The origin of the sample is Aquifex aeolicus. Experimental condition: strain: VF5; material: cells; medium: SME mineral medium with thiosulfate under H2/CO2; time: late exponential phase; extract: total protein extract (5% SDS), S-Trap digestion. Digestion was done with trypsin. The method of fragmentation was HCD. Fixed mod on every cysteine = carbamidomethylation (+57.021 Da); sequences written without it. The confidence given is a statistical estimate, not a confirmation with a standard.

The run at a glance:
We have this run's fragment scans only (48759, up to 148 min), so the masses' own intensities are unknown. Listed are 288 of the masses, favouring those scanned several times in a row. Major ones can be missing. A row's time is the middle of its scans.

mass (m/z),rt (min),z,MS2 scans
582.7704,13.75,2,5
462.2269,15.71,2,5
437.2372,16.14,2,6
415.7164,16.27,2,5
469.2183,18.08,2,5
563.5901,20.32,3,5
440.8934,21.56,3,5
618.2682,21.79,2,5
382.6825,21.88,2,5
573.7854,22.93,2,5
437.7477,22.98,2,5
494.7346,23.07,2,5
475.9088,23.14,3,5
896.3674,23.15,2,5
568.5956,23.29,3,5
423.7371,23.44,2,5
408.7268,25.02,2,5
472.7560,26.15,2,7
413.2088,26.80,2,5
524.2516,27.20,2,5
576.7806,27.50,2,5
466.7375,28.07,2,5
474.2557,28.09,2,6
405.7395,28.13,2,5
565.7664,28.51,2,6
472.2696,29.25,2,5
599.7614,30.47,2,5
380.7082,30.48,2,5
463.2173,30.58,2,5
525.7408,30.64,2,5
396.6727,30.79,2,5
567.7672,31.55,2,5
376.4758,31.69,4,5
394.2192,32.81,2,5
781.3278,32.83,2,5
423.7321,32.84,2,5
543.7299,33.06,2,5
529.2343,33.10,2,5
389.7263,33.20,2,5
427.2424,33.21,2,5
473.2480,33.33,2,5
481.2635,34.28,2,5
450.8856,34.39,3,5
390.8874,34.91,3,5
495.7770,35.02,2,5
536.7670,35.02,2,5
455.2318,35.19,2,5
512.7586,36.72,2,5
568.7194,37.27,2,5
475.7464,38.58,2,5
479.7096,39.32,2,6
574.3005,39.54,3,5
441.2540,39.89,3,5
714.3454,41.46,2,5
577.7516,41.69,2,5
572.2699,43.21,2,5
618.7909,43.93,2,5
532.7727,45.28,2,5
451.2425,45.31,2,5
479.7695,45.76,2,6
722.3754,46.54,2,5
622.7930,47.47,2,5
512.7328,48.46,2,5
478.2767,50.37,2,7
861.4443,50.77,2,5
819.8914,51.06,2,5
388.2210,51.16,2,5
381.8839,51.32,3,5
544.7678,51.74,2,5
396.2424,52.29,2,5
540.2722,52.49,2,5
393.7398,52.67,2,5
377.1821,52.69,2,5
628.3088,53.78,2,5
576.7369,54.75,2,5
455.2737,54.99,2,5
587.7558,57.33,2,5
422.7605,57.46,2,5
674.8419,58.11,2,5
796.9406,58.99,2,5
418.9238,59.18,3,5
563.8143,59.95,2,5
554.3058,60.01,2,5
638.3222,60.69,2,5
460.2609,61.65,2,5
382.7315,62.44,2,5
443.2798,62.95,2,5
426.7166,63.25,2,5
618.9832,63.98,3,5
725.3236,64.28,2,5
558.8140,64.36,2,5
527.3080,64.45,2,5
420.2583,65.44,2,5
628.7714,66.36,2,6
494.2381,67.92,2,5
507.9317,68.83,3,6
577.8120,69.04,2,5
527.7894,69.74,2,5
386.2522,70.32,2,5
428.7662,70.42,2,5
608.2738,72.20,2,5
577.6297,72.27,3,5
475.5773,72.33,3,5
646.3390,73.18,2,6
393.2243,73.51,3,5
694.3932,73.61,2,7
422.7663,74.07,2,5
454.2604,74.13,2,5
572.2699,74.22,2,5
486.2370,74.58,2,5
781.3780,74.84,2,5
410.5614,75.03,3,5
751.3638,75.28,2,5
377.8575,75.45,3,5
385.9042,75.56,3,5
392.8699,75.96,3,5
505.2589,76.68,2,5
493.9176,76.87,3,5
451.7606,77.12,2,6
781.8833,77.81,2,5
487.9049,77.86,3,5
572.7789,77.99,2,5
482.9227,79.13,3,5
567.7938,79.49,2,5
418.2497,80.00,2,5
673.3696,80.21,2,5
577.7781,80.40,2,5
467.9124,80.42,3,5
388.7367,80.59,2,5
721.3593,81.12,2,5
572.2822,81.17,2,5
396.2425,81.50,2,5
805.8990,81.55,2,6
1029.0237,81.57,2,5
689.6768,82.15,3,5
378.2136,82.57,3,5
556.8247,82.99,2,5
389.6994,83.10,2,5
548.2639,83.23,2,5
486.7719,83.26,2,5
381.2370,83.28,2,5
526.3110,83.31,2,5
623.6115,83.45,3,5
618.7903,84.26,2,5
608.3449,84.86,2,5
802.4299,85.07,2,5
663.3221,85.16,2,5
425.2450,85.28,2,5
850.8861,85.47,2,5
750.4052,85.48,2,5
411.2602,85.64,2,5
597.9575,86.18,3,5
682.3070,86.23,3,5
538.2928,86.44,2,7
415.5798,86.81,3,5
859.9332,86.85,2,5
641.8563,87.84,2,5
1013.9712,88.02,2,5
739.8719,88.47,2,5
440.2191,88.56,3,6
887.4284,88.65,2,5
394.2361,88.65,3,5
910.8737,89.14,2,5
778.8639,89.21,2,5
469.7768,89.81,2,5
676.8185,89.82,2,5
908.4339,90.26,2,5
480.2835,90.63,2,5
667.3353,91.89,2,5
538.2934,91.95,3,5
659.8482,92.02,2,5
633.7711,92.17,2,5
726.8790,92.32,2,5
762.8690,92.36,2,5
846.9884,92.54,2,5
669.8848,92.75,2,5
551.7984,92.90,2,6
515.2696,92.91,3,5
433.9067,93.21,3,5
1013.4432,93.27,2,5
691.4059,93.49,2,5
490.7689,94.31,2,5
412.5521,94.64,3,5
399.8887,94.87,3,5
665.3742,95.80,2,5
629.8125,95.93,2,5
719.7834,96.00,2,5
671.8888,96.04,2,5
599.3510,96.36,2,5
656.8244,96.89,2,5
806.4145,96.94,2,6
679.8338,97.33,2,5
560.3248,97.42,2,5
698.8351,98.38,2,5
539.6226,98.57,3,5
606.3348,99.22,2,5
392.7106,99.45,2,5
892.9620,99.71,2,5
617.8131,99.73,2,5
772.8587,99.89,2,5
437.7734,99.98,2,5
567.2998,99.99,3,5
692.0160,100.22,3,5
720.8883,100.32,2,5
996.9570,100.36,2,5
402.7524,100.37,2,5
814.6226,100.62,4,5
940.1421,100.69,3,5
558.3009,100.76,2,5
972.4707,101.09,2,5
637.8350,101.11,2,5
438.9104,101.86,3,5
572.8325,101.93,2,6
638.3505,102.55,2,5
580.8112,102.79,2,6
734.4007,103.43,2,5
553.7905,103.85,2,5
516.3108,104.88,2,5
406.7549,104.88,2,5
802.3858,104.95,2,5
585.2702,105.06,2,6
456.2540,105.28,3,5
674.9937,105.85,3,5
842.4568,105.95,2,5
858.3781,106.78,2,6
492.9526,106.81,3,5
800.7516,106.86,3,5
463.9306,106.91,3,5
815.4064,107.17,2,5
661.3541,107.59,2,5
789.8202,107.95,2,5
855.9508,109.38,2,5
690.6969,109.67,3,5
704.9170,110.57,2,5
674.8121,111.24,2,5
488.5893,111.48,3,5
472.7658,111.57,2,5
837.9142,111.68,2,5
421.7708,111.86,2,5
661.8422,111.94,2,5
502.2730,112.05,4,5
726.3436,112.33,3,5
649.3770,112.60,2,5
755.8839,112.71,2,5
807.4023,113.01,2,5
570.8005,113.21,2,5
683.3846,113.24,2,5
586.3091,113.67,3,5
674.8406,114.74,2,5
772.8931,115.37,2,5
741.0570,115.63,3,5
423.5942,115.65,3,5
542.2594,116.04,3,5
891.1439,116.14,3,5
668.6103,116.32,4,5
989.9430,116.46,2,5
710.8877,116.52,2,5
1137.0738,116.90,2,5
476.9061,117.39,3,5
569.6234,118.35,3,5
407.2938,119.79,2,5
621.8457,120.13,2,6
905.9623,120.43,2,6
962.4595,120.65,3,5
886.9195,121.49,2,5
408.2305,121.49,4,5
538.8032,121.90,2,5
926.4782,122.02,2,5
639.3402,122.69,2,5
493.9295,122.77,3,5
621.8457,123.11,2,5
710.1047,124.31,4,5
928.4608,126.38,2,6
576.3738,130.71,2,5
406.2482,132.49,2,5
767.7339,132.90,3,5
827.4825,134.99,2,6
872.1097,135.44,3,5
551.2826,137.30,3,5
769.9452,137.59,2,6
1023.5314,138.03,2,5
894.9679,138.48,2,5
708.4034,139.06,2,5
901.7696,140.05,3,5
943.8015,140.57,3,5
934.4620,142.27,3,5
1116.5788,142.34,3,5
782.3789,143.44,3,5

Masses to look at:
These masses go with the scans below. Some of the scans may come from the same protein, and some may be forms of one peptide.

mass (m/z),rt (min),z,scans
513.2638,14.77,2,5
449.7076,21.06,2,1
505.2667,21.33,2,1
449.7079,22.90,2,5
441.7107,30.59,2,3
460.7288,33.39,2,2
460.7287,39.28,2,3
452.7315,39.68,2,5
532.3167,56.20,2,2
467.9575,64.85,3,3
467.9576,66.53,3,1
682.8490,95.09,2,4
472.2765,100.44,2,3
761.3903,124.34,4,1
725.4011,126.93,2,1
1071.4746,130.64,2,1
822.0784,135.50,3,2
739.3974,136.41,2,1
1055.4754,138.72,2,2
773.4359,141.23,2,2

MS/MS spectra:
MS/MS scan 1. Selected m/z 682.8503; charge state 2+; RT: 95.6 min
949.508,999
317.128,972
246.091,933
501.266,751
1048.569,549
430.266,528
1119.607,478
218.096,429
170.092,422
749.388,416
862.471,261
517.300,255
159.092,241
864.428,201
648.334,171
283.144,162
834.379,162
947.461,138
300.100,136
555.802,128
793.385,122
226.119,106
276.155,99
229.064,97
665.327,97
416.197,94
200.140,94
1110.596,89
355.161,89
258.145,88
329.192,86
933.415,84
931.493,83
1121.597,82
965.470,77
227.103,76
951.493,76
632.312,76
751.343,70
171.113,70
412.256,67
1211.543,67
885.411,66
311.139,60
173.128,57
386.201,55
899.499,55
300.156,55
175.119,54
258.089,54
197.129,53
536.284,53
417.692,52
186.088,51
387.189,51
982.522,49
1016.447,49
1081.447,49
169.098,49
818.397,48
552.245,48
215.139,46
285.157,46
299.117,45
Proposed peptide: NMAVSLTMSPSVK (high, 99%)
Source protein: Large ribosomal subunit protein uL1 (rplA, O67759)
Explained peaks: int(LT-18) (197.129), int(LT) (215.139), a2 (218.096), b2-17 (229.064), b2 (246.091), int(AVS) (258.145), b3-18 (299.117), b3-17 (300.100), b3 (317.128), y4-18 (412.256), b4 (416.197), y4 (430.266), y5 (517.300), y6 (648.334), y7 (749.388), y8 (862.471), y9-18 (931.493), y9 (949.508), y10 (1048.569), y11 (1119.607)
Likely co-fragmented peptide: IGEVHEGAATM[+15.9949]DWMPQEK, charge 3, m/z 682.31; its peaks: b2 (171.113), y2 (276.155), b3 (300.156), y4 (501.266), b5 (536.284), y5 (632.312), b6 (665.327), b8 (793.385), y7 (933.415), b10 (965.470)

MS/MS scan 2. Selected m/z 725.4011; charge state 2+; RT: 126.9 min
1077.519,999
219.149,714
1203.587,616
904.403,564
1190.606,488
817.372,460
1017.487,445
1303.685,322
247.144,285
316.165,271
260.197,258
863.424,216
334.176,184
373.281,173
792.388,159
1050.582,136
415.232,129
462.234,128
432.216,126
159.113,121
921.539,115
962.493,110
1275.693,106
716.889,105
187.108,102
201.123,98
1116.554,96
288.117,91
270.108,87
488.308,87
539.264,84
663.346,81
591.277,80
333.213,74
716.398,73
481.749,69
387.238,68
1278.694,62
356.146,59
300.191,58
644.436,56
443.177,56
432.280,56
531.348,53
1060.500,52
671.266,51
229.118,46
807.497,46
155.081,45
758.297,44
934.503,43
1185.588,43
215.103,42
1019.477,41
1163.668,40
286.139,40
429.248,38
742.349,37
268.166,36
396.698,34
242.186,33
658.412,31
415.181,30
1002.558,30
Proposed peptide: RYTLEEAVDLLK (high, 99%)
Source protein: Large ribosomal subunit protein uL1 (rplA, O67759)
Explained peaks: y2-18 (242.186), y2 (260.197), int(AVD) (286.139), y3 (373.281), b6^2 (396.698), int(EAVD) (415.181), b7^2 (432.216), b8^2 (481.749), y4 (488.308), b9^2 (539.264), y6 (658.412), b5 (663.346), p-18^2 (716.398), p-17^2 (716.889), b6 (792.388), b7 (863.424), a8 (934.503), b8 (962.493), b9-17 (1060.500), b9 (1077.519), b10 (1190.606), y11-18 (1275.693), b11 (1303.685)
Likely co-fragmented peptide: FVSVLSPEEWEK, charge 2, m/z 725.37; its peaks: b2 (247.144), b3 (334.176), y3 (462.234), y4 (591.277), y6 (817.372), y7 (904.403), y8 (1017.487), y9 (1116.554), y10 (1203.587)

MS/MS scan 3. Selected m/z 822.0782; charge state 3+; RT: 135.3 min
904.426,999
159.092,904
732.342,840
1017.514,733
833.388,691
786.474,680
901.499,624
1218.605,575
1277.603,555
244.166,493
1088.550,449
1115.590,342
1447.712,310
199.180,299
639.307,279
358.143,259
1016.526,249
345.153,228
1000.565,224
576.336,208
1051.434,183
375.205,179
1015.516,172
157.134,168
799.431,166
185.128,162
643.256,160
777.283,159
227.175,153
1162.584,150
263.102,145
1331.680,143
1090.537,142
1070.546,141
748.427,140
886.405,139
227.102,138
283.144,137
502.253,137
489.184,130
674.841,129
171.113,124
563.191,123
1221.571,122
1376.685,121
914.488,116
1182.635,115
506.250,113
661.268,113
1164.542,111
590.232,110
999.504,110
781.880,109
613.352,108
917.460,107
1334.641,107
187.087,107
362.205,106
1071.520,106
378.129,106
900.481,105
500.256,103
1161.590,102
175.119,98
Proposed peptide: ILKEEWTDFDVAIATPEMMPK (high, 99%)
Source protein: Large ribosomal subunit protein uL1 (rplA, O67759)
Explained peaks: int(AI-28) (157.134), immonium W (159.092), int(VA) (171.113), int(AI) (185.128), a2 (199.180), int(PE) (227.102), b2 (227.175), y2 (244.166), int(DF) (263.102), int(PEM) (358.143), y3 (375.205), int(DFD) (378.129), int(PEMM) (489.184), y9-18^2 (500.256), y4 (506.250), b5 (613.352), b10^2 (639.307), y6 (732.342), b6 (799.431), y7 (833.388), b7 (900.481), y8 (904.426), y9-18 (999.504), b8 (1015.516), y9 (1017.514), y10-18 (1070.546), y10-17 (1071.520), y10 (1088.550), b9 (1162.584), b10 (1277.603), b11 (1376.685), b12 (1447.712)

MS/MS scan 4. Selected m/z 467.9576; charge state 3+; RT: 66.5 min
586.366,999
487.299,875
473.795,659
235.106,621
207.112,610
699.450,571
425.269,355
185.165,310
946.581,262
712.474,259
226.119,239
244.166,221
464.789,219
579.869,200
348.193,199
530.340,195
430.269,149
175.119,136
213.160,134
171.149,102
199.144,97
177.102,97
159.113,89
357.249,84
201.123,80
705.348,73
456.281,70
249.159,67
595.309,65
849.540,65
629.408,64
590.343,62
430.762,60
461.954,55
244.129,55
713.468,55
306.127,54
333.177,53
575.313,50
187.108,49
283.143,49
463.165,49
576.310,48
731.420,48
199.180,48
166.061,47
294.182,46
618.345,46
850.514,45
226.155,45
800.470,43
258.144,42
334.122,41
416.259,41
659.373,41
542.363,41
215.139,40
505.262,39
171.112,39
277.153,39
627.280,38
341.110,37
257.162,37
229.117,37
Proposed peptide: GSVVLPHGLGKPIK (fairly high, 95%)
Source protein: Large ribosomal subunit protein uL1 (rplA, O67759)
Explained peaks: b3-18 (226.119), b3 (244.129), y3 (357.249), y8^2 (425.269), b5 (456.281), p-18^3 (461.954), y9^2 (473.795), y10^2 (530.340), y5 (542.363), y11^2 (579.869), int(PHGLGK) (590.343), y12^2 (629.408), y7 (712.474), y8 (849.540), y9 (946.581)
Likely co-fragmented peptide: AYIVGGVVR, charge 2, m/z 467.28; its peaks: y1 (175.119), b2 (235.106), b3 (348.193), y5 (487.299), y6 (586.366), y7 (699.450)

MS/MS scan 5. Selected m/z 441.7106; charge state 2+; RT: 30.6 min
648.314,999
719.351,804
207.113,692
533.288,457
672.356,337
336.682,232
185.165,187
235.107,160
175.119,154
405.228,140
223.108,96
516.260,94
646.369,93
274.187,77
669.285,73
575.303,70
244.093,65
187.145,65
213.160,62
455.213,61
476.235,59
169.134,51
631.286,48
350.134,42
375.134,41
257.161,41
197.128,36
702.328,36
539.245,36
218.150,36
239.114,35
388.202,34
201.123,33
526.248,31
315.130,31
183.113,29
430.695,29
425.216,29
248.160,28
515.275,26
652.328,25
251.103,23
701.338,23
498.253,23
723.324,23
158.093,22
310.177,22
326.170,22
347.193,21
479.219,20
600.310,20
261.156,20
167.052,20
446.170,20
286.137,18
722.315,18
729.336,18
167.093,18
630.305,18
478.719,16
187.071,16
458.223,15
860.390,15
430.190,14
Proposed peptide: YADQMVR (high, 99%)
Source protein: Large ribosomal subunit protein uL1 (rplA, O67759)
Explained peaks: y1-17 (158.093), y1 (175.119), int(AD) (187.071), a2 (207.113), b2 (235.107), int(DQ) (244.093), y2-17 (257.161), y2 (274.187), int(ADQ) (315.130), b3 (350.134), int(DQM) (375.134), y3-17 (388.202), y3 (405.228), int(ADQM) (446.170), y4-18 (515.275), y4-17 (516.260), y4 (533.288), y5-18 (630.305), y5-17 (631.286), y5 (648.314), y6-18 (701.338), y6-17 (702.328), y6 (719.351)

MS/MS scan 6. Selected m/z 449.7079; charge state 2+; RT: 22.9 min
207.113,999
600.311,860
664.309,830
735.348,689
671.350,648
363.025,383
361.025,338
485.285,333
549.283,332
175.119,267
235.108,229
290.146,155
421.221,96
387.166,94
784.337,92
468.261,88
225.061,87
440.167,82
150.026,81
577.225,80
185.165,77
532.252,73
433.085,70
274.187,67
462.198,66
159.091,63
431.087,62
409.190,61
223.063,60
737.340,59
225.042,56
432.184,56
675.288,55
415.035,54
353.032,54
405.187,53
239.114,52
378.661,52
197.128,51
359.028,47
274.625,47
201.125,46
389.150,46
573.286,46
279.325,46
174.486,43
Against scan 5, this peptide measures about 15.99 Da heavier. Shared peaks include scan 5's b2, y1 and y2. Moved by the same mass: scan 5's y3 to 421.221, y4 to 549.283, y5 to 664.309, y6 to 735.348.
Proposed peptide: YADQM[+15.9949]VR (high, 99%)
Source protein: Large ribosomal subunit protein uL1 (rplA, O67759)
Explained peaks: y1 (175.119), a2 (207.113), b2 (235.108), y2 (274.187), y3 (421.221), y4-64 (485.285), y4-17 (532.252), y4 (549.283), y5-64 (600.311), y5 (664.309), y6-64 (671.350), y6 (735.348)

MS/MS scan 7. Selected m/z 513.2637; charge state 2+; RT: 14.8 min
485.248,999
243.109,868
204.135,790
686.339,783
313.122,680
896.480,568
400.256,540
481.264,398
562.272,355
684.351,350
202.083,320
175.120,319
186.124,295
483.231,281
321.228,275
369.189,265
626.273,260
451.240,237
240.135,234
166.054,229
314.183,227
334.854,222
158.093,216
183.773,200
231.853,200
Proposed peptide: AGNVHM[+15.9949]PVGK (fairly high, 90%)
Source protein: Large ribosomal subunit protein uL1 (rplA, O67759)
Explained peaks: y2-18 (186.124), y2 (204.135), b3 (243.109), y4 (400.256), p-64^2 (481.264), b6-64 (562.272), b6 (626.273), y6 (684.351)

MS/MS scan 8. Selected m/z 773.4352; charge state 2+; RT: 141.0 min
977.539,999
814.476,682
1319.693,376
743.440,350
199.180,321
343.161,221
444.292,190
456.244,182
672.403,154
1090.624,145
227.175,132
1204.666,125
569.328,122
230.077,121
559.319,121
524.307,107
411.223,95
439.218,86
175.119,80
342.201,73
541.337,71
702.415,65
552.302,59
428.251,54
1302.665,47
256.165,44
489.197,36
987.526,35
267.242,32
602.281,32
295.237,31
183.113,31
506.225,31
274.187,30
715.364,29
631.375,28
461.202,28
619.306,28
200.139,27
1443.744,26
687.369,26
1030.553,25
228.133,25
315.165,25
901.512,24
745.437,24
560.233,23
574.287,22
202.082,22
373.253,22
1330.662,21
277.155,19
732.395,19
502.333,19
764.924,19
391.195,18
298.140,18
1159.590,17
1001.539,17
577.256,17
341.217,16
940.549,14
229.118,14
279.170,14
Proposed peptide: LIDNLYAAIDAVVR (high, 99%)
Source protein: Large ribosomal subunit protein uL1 (rplA, O67759)
Explained peaks: y1 (175.119), a2 (199.180), int(NL-28) (200.139), int(DN-28) (202.082), b2 (227.175), int(NL) (228.133), int(ID) (229.118), int(DN) (230.077), int(AAI) (256.165), y2 (274.187), int(LY) (277.155), b3 (342.201), int(IDN) (343.161), y3 (373.253), int(NLY) (391.195), a4 (428.251), b4-17 (439.218), y4 (444.292), b4 (456.244), int(DNLY) (506.225), a5 (541.337), b5-17 (552.302), y5 (559.319), b5 (569.328), y6 (672.403), b6-17 (715.364), b6 (732.395), y7 (743.440), p-17^2 (764.924), y8 (814.476), y9 (977.539), y10 (1090.624), y11 (1204.666), y12-17 (1302.665), y12 (1319.693)

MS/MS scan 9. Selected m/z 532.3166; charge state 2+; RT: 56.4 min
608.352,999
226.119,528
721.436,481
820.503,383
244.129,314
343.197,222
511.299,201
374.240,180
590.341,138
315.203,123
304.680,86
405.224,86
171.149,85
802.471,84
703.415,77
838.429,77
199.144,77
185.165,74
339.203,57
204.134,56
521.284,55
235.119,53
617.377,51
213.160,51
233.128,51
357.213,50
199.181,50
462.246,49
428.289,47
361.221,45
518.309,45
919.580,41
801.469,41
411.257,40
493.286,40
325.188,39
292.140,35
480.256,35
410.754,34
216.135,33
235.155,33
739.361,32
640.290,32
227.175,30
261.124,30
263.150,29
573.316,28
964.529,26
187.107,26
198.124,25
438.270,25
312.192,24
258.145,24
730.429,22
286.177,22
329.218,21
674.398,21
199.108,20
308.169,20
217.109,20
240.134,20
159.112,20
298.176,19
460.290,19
Relative to scan 4, the neutral mass is about 338.23 Da lighter. Shared peaks include scan 4's b3. Shifted by that mass, divided by the ion's charge: that scan's y5 to 204.134 (y2 here), y7 to 374.240 (y4 here), y8 to 511.299 (y5 here), y9 to 608.352 (y6 here), y9^2 to 304.680 (y6^2 here).
Proposed peptide: GSVVLPHGLGK (high, 99%)
Source protein: Large ribosomal subunit protein uL1 (rplA, O67759)
Explained peaks: int(VV-28) (171.149), int(VL-28) (185.165), y2-17 (187.107), int(VV) (199.144), y2 (204.134), int(VL) (213.160), a3 (216.135), b3-18 (226.119), int(PH) (235.119), b3 (244.129), int(SVV) (286.177), int(PHG) (292.140), y6^2 (304.680), int(HGL) (308.169), a4 (315.203), b4-18 (325.188), b4 (343.197), y4-17 (357.213), y7^2 (361.221), y4 (374.240), int(LPHG) (405.224), y8^2 (410.754), b5-18 (438.270), y9^2 (460.290), int(PHGLG) (462.246), y5 (511.299), y6 (608.352), y7 (721.436), y8 (820.503), y9 (919.580)

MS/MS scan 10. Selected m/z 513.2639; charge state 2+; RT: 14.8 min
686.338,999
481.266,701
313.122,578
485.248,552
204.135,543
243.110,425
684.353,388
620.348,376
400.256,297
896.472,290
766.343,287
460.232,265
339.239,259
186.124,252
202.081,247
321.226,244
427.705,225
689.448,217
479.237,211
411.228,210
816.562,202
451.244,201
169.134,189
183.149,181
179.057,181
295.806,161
The same precursor as scan 7 and at about the same time. The peaks in common include scan 7's b3, y2, y4 and y6.
Proposed peptide: AGNVHM[+15.9949]PVGK (high, 99%)
Source protein: Large ribosomal subunit protein uL1 (rplA, O67759)
Explained peaks: y2-18 (186.124), y2 (204.135), b3 (243.110), y4 (400.256), a5 (451.244), b5 (479.237), p-64^2 (481.266), y6-64 (620.348), y6 (684.353)

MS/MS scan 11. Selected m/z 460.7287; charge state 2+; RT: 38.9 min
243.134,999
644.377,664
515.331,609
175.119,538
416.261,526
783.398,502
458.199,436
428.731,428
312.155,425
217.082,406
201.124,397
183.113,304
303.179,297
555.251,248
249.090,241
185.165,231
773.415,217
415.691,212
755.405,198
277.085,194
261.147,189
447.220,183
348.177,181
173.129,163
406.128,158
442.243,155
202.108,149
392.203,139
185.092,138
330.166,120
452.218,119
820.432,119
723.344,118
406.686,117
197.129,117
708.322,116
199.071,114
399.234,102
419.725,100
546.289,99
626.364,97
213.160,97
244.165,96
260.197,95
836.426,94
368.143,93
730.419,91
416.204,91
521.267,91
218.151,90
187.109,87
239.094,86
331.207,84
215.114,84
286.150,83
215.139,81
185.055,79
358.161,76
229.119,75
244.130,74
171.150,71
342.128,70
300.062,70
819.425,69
Proposed peptide: M[+15.9949]EEVLQR (high, 99%)
Source protein: Large ribosomal subunit protein uL1 (rplA, O67759)
Explained peaks: y1 (175.119), a2 (249.090), b2 (277.085), y2-17 (286.150), y2 (303.179), b3-64 (342.128), int(EEV) (358.161), y3-17 (399.234), b3 (406.128), y3 (416.261), p-64^2 (428.731), p-17^2 (452.218), y4 (515.331), y5-18 (626.364), y5 (644.377), y6-18 (755.405), y6 (773.415)

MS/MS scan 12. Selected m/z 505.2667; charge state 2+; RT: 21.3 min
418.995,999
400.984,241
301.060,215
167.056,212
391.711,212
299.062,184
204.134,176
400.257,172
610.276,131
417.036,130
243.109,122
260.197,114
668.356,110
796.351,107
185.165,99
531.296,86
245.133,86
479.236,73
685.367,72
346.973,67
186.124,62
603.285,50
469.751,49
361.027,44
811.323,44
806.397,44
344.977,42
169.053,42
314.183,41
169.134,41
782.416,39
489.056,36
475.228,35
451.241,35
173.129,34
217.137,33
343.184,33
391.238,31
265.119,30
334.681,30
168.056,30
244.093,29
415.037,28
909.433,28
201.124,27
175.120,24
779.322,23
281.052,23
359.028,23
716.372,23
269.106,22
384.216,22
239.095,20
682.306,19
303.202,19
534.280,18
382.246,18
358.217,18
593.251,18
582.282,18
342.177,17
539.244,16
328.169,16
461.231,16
Relative to scan 7, this peptide measures about 15.99 Da lighter. Shared peaks include that scan's b3, y2 and y4. Shifted by that mass: that scan's b6 to 610.276, y6 to 668.356.
Proposed peptide: AGNVHMPVGK (high, 99%)
Source protein: Large ribosomal subunit protein uL1 (rplA, O67759)
Explained peaks: y2-18 (186.124), y2 (204.134), b3 (243.109), y3 (303.202), a4 (314.183), int(MPV) (328.169), y6^2 (334.681), b4 (342.177), y4-18 (382.246), y7^2 (384.216), y4 (400.257), a5 (451.241), y9^2 (469.751), b5 (479.236), y5 (531.296), a6 (582.282), b6-17 (593.251), b6 (610.276), y6 (668.356), b8 (806.397)

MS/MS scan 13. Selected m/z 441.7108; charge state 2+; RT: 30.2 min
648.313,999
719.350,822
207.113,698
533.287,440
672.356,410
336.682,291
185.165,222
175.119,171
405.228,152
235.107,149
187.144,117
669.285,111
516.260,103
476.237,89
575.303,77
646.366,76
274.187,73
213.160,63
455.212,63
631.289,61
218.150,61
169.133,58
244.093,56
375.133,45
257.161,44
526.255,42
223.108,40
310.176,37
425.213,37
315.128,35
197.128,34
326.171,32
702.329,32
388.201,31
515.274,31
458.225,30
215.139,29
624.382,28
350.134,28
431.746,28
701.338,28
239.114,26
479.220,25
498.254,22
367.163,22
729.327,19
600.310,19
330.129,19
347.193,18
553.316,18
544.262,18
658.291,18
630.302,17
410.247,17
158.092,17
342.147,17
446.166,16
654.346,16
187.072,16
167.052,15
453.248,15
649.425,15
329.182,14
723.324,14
Same precursor as scan 5 and at about the same time. Shared peaks include that scan's b2, b3, y1, y2, y3, y4, y5 and y6.
Proposed peptide: YADQMVR (high, 99%)
Source protein: Large ribosomal subunit protein uL1 (rplA, O67759)
Explained peaks: y1-17 (158.092), y1 (175.119), int(AD) (187.072), a2 (207.113), b2 (235.107), int(DQ) (244.093), y2-17 (257.161), y2 (274.187), int(ADQ) (315.128), b3 (350.134), int(DQM) (375.133), y3-17 (388.201), y3 (405.228), y4-18 (515.274), y4-17 (516.260), y4 (533.287), y5-18 (630.302), y5-17 (631.289), y5 (648.313), y6-18 (701.338), y6-17 (702.329), y6 (719.350)

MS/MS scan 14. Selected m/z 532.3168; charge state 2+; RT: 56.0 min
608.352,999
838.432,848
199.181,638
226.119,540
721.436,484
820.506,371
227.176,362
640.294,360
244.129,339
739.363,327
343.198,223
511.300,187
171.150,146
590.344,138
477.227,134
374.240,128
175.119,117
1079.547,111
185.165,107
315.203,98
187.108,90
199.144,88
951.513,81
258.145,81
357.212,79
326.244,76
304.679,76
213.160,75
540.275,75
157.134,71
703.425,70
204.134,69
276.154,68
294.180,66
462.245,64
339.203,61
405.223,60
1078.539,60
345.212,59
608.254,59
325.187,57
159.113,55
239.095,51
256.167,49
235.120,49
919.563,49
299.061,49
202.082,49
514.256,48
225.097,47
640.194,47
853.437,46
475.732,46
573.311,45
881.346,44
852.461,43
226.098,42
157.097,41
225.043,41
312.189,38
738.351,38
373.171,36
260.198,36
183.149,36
Same precursor as scan 9 and at about the same time. The peaks in common include that scan's b4, y2, y4, y5, y6, y6^2, y7 and y8.
Proposed peptide: GSVVLPHGLGK (high, 99%)
Source protein: Large ribosomal subunit protein uL1 (rplA, O67759)
Explained peaks: int(VV-28) (171.150), int(VL-28) (185.165), y2-17 (187.108), int(VV) (199.144), y2 (204.134), int(VL) (213.160), b3-18 (226.119), int(PH) (235.120), b3 (244.129), y6^2 (304.679), a4 (315.203), b4-18 (325.187), b4 (343.198), y4-17 (357.212), y4 (374.240), int(LPHG) (405.223), int(PHGLG) (462.245), y5 (511.300), y6 (608.352), y7 (721.436), y8 (820.506)

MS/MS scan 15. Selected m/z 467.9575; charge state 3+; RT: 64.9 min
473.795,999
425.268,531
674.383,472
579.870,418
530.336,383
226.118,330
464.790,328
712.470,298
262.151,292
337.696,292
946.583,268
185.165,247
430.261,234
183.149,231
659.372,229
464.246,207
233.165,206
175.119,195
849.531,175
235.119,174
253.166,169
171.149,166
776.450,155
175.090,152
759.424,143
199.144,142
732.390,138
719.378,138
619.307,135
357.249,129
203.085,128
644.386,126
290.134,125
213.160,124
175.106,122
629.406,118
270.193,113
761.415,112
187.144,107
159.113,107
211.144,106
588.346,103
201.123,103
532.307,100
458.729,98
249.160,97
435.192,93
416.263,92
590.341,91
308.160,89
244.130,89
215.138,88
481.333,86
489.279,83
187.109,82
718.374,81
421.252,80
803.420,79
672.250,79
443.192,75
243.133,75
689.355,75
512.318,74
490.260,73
Same precursor as scan 4, but 2 min earlier. Shared peaks include that scan's y7, y8, y8^2, y9, y9^2, y10^2, y11^2 and y12^2.
Proposed peptide: GSVVLPHGLGKPIK (high, 99%)
Source protein: Large ribosomal subunit protein uL1 (rplA, O67759)
Explained peaks: b3-18 (226.118), b3 (244.130), y3 (357.249), y8^2 (425.268), y9^2 (473.795), y10^2 (530.336), y11^2 (579.870), int(PHGLGK) (590.341), y12^2 (629.406), y7 (712.470), y8 (849.531), y9 (946.583)

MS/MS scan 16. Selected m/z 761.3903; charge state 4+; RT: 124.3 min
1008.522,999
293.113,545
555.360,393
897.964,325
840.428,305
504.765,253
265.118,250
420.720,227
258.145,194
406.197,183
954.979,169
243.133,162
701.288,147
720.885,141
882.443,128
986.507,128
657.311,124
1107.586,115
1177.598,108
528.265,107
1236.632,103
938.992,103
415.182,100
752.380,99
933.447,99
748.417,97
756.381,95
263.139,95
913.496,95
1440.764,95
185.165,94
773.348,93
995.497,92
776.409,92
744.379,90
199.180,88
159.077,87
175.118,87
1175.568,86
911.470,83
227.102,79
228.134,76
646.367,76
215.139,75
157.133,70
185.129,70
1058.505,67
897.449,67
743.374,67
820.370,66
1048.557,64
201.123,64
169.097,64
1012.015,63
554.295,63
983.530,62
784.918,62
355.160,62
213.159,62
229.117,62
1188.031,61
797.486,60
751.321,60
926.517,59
Proposed peptide: not identified

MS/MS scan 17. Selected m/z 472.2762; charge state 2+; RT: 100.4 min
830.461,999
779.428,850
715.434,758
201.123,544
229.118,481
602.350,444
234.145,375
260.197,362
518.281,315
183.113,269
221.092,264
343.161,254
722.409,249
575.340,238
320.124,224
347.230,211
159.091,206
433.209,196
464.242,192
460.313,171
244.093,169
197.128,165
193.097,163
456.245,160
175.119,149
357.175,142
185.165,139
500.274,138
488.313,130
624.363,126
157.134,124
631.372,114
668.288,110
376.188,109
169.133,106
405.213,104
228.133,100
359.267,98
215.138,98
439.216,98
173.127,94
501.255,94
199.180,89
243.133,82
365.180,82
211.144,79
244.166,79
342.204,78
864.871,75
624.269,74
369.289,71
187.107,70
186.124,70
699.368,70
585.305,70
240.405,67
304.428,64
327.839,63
Proposed peptide: LDINEVLK (high, 99%)
Source protein: Large ribosomal subunit protein uL1 (rplA, O67759)
Explained peaks: a2 (201.123), int(IN) (228.133), b2 (229.118), int(NE) (244.093), y2 (260.197), b3 (342.204), int(DIN) (343.161), int(INE) (357.175), y3 (359.267), b4-17 (439.216), b4 (456.245), y4 (488.313), y5 (602.350), y6 (715.434), b7-18 (779.428), y7 (830.461)
Likely co-fragmented peptide: YGFDLISK, charge 2, m/z 471.75; its peaks: b2 (221.092), y2 (234.145), y3 (347.230), y4 (460.313), y5 (575.340), y6 (722.409)

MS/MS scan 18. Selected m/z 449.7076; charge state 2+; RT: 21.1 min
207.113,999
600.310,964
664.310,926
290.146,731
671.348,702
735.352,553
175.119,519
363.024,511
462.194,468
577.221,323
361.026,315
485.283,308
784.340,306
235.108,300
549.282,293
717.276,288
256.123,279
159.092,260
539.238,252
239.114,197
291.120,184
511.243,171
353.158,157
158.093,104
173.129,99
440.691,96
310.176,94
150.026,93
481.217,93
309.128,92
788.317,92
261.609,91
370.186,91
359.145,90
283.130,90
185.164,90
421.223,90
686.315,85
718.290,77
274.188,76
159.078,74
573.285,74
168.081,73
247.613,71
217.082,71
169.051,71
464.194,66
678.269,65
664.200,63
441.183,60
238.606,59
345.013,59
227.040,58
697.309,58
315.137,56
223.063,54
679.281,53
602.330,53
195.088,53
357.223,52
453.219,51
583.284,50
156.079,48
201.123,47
The same precursor as scan 6, but 2 min earlier. Recurring here: that scan's b2, y1, y2, y3, y4, y5 and y6.
Proposed peptide: YADQM[+15.9949]VR (high, 99%)
Source protein: Large ribosomal subunit protein uL1 (rplA, O67759)
Explained peaks: y1-17 (158.093), y1 (175.119), a2 (207.113), b2 (235.108), y2 (274.188), y3-64 (357.223), y3 (421.223), y4-64 (485.283), y4 (549.282), y5-64 (600.310), y5 (664.310), y6-64 (671.348), y6 (735.352)
Likely co-fragmented peptide: HTNWAGTDGDDR, charge 3, m/z 448.86; its peaks: b2 (239.114), y2 (290.146), b3 (353.158), y4 (462.194), b4 (539.238), y5 (577.221), y6 (678.269)

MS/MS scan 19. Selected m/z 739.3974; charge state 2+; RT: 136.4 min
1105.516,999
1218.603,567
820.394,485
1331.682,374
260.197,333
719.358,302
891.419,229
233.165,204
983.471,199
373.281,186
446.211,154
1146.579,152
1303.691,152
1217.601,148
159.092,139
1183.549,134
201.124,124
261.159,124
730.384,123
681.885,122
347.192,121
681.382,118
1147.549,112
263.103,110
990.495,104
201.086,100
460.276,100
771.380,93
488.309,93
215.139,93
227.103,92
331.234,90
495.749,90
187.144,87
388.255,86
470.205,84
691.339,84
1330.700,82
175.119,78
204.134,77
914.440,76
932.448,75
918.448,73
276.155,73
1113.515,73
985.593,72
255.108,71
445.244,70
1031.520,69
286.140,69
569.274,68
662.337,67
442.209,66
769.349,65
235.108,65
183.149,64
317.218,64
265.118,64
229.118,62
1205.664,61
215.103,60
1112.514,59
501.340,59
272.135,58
Proposed peptide: no confident match

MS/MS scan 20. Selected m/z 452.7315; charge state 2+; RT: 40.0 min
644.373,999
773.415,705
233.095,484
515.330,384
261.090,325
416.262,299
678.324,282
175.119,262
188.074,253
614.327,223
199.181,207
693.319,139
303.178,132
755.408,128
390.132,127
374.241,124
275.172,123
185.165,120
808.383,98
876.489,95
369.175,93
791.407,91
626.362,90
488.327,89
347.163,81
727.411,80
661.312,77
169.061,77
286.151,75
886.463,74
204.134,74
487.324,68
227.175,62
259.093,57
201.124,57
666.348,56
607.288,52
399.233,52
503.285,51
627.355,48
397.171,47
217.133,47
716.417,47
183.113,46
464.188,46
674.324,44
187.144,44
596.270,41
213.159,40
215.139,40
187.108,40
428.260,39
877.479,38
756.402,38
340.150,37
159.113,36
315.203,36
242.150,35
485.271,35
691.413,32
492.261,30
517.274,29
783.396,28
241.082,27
Compared with scan 11, the neutral mass is about 15.99 Da lighter. The peaks in common include that scan's y1, y2, y3, y4, y5 and y6. Moved by the same mass: scan 11's b2 to 261.090, b3 to 390.132.
Proposed peptide: MEEVLQR (high, 99%)
Source protein: Large ribosomal subunit protein uL1 (rplA, O67759)
Explained peaks: y1 (175.119), int(VL-28) (185.165), int(VL) (213.159), a2 (233.095), int(EE-18) (241.082), int(LQ) (242.150), int(EE) (259.093), b2 (261.090), y2-17 (286.151), y2 (303.178), b3 (390.132), y3-17 (399.233), y3 (416.262), y4 (515.330), y5-18 (626.362), y5 (644.373), y6-18 (755.408), y6 (773.415)

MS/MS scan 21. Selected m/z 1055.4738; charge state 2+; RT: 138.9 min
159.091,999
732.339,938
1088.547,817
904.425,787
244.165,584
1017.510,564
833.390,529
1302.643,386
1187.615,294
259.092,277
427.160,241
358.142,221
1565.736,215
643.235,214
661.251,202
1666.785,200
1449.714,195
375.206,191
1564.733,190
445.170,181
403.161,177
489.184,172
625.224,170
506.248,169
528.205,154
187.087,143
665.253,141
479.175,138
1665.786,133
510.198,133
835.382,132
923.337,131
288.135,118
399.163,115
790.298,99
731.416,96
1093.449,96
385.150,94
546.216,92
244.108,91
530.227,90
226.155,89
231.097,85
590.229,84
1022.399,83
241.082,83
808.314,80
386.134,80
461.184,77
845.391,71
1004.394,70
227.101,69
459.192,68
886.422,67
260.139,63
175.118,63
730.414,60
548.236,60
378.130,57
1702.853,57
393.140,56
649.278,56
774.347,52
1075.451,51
Relative to scan 3, the neutral mass is about 354.28 Da lighter. Recurring here: scan 3's y2, y3, y4, y6, y7, y8, y9 and y10. Shifted by that mass: that scan's b8 to 661.251 (b5 here), b9 to 808.314 (b6 here), b10 to 923.337 (b7 here), b11 to 1022.399 (b8 here), b12 to 1093.449 (b9 here).
Proposed peptide: EEWTDFDVAIATPEMMPK (high, 99%)
Source protein: Large ribosomal subunit protein uL1 (rplA, O67759)
Explained peaks: immonium W (159.091), y2-18 (226.155), int(PE) (227.101), a2 (231.097), b2-18 (241.082), y2 (244.165), b2 (259.092), int(WT-28) (260.139), int(WT) (288.135), int(PEM) (358.142), y3 (375.206), int(DFD) (378.130), int(WTD-18) (385.150), int(WTD) (403.161), b3-18 (427.160), b3 (445.170), int(TPEM) (459.192), int(TDFD) (479.175), int(PEMM) (489.184), y4 (506.248), b4-18 (528.205), b4 (546.216), b5-18 (643.235), b5 (661.251), y6 (732.339), b6-18 (790.298), b6 (808.314), y7 (833.390), y8-18 (886.422), y8 (904.425), b7 (923.337), b8-18 (1004.394), y9 (1017.510), b8 (1022.399), y10 (1088.547), b9 (1093.449), y11 (1187.615), y12 (1302.643), y13 (1449.714), y14 (1564.733), y14 13C (1565.736), y15 (1665.786), y15 13C (1666.785)

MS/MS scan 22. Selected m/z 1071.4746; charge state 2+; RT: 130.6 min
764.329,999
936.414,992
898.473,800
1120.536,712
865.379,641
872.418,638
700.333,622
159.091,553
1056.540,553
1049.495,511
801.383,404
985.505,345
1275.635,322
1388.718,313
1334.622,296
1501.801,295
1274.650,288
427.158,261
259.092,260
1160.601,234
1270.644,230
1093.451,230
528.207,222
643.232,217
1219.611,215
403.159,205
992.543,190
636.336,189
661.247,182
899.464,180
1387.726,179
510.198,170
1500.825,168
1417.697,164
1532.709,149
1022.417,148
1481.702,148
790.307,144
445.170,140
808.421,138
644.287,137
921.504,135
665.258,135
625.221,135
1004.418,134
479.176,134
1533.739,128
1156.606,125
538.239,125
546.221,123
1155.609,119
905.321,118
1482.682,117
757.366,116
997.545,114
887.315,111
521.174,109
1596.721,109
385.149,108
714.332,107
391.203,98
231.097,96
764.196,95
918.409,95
Against scan 21, this peptide measures about 32.00 Da heavier. The peaks in common include that scan's b2, b3, b4, b5, b8 and b9. Shifted by that mass: scan 21's y4 to 538.239, y6 to 764.329, y7 to 865.379, y8 to 936.414, y9 to 1049.495.
Proposed peptide: EEWTDFDVAIATPEM[+15.9949]M[+15.9949]PK (high, 99%)
Source protein: Large ribosomal subunit protein uL1 (rplA, O67759)
Explained peaks: immonium W (159.091), a2 (231.097), b2 (259.092), int(WTD-18) (385.149), y3 (391.203), int(WTD) (403.159), b3-18 (427.158), b3 (445.170), int(TDFD) (479.176), int(PEM[+15.9949]M[+15.9949]) (521.174), b4-18 (528.207), y4 (538.239), b4 (546.221), b5-18 (643.232), b5 (661.247), y6-64 (700.333), y6 (764.329), b6-18 (790.307), y7-64 (801.383), y7 (865.379), y8-64 (872.418), b7-18 (905.321), y8-18 (918.409), y8 (936.414), y9-64 (985.505), b8-18 (1004.418), b8 (1022.417), y9 (1049.495), y10-64 (1056.540), b9 (1093.451), y10 (1120.536), y11-64 (1155.609), y11-64 13C (1156.606), y11 (1219.611), y12 (1334.622), y13-64 (1417.697), y13 (1481.702), y14 (1596.721)

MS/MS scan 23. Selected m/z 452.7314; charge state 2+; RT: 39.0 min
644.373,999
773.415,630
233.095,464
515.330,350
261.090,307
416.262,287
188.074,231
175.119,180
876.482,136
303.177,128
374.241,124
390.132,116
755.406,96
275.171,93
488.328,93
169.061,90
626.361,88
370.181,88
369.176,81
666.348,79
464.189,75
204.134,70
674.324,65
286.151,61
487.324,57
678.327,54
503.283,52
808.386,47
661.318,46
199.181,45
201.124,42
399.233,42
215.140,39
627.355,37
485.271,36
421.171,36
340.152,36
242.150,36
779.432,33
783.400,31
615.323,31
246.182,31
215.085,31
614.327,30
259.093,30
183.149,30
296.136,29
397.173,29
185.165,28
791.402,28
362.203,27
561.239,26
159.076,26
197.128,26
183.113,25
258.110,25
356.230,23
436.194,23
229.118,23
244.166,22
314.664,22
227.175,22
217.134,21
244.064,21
The same precursor as scan 20. Recurring here: that scan's b2, b3, y1, y2, y3, y4, y5 and y6.
Proposed peptide: MEEVLQR (high, 99%)
Source protein: Large ribosomal subunit protein uL1 (rplA, O67759)
Explained peaks: y1 (175.119), int(EV-28) (201.124), int(EV) (229.118), a2 (233.095), int(LQ) (242.150), int(EE) (259.093), b2 (261.090), y2-17 (286.151), y2 (303.177), b3 (390.132), y3-17 (399.233), y3 (416.262), y4 (515.330), y5-18 (626.361), y5 (644.373), y6-18 (755.406), y6 (773.415)

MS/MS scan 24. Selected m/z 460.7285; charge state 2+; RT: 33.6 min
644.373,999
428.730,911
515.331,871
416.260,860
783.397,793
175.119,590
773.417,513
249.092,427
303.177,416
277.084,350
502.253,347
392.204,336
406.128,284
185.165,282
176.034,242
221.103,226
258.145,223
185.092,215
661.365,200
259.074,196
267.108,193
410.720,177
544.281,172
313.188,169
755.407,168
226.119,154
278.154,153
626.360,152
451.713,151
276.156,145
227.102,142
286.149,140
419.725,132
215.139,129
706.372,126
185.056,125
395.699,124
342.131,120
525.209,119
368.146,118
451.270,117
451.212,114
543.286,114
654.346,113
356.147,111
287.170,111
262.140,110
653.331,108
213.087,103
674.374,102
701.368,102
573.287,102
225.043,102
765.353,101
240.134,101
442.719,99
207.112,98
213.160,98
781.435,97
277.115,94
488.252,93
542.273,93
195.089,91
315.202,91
The same precursor as scan 11, but 5 min earlier. The peaks in common include that scan's b2, b3, y1, y2, y3, y4, y5 and y6.
Proposed peptide: M[+15.9949]EEVLQR (high, 99%)
Source protein: Large ribosomal subunit protein uL1 (rplA, O67759)
Explained peaks: y1 (175.119), int(VL-28) (185.165), b2-64 (213.087), int(VL) (213.160), a2 (249.092), b2-18 (259.074), b2 (277.084), y2-17 (286.149), y2 (303.177), b3-64 (342.131), b3 (406.128), y3 (416.260), p-64^2 (428.730), y4 (515.331), y5-18 (626.360), y5 (644.373), y6-18 (755.407), y6 (773.417)

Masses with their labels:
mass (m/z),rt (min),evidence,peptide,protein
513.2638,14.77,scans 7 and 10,AGNVHM[+15.9949]PVGK,rplA
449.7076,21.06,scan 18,YADQM[+15.9949]VR,rplA
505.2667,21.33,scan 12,AGNVHMPVGK,rplA
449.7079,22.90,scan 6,YADQM[+15.9949]VR,rplA
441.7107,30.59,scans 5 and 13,YADQMVR,rplA
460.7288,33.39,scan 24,M[+15.9949]EEVLQR,rplA
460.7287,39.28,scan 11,M[+15.9949]EEVLQR,rplA
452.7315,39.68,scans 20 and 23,MEEVLQR,rplA
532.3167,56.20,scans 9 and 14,GSVVLPHGLGK,rplA
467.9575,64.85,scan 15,GSVVLPHGLGKPIK,rplA
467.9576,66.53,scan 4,GSVVLPHGLGKPIK,rplA
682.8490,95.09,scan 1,NMAVSLTMSPSVK,rplA
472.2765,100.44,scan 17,LDINEVLK,rplA
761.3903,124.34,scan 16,not assigned,-
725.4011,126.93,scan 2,RYTLEEAVDLLK,rplA
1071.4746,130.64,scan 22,EEWTDFDVAIATPEM[+15.9949]M[+15.9949]PK,rplA
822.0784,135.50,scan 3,ILKEEWTDFDVAIATPEMMPK,rplA
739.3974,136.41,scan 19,not assigned,-
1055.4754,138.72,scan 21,EEWTDFDVAIATPEMMPK,rplA
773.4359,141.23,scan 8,LIDNLYAAIDAVVR,rplA

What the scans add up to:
- Scans 1, 2, 3, 4, 5, 6, 7, 8, 9, 10, 11, 12, 13, 14, 15, 17, 18, 20, 21, 22, 23 and 24: 11 peptides of Large ribosomal subunit protein uL1 (rplA, O67759). These scans cover residues 20-31, 33-39, 57-77, 107-127, 172-181, 189-202 and 215-235 of its 242 residues.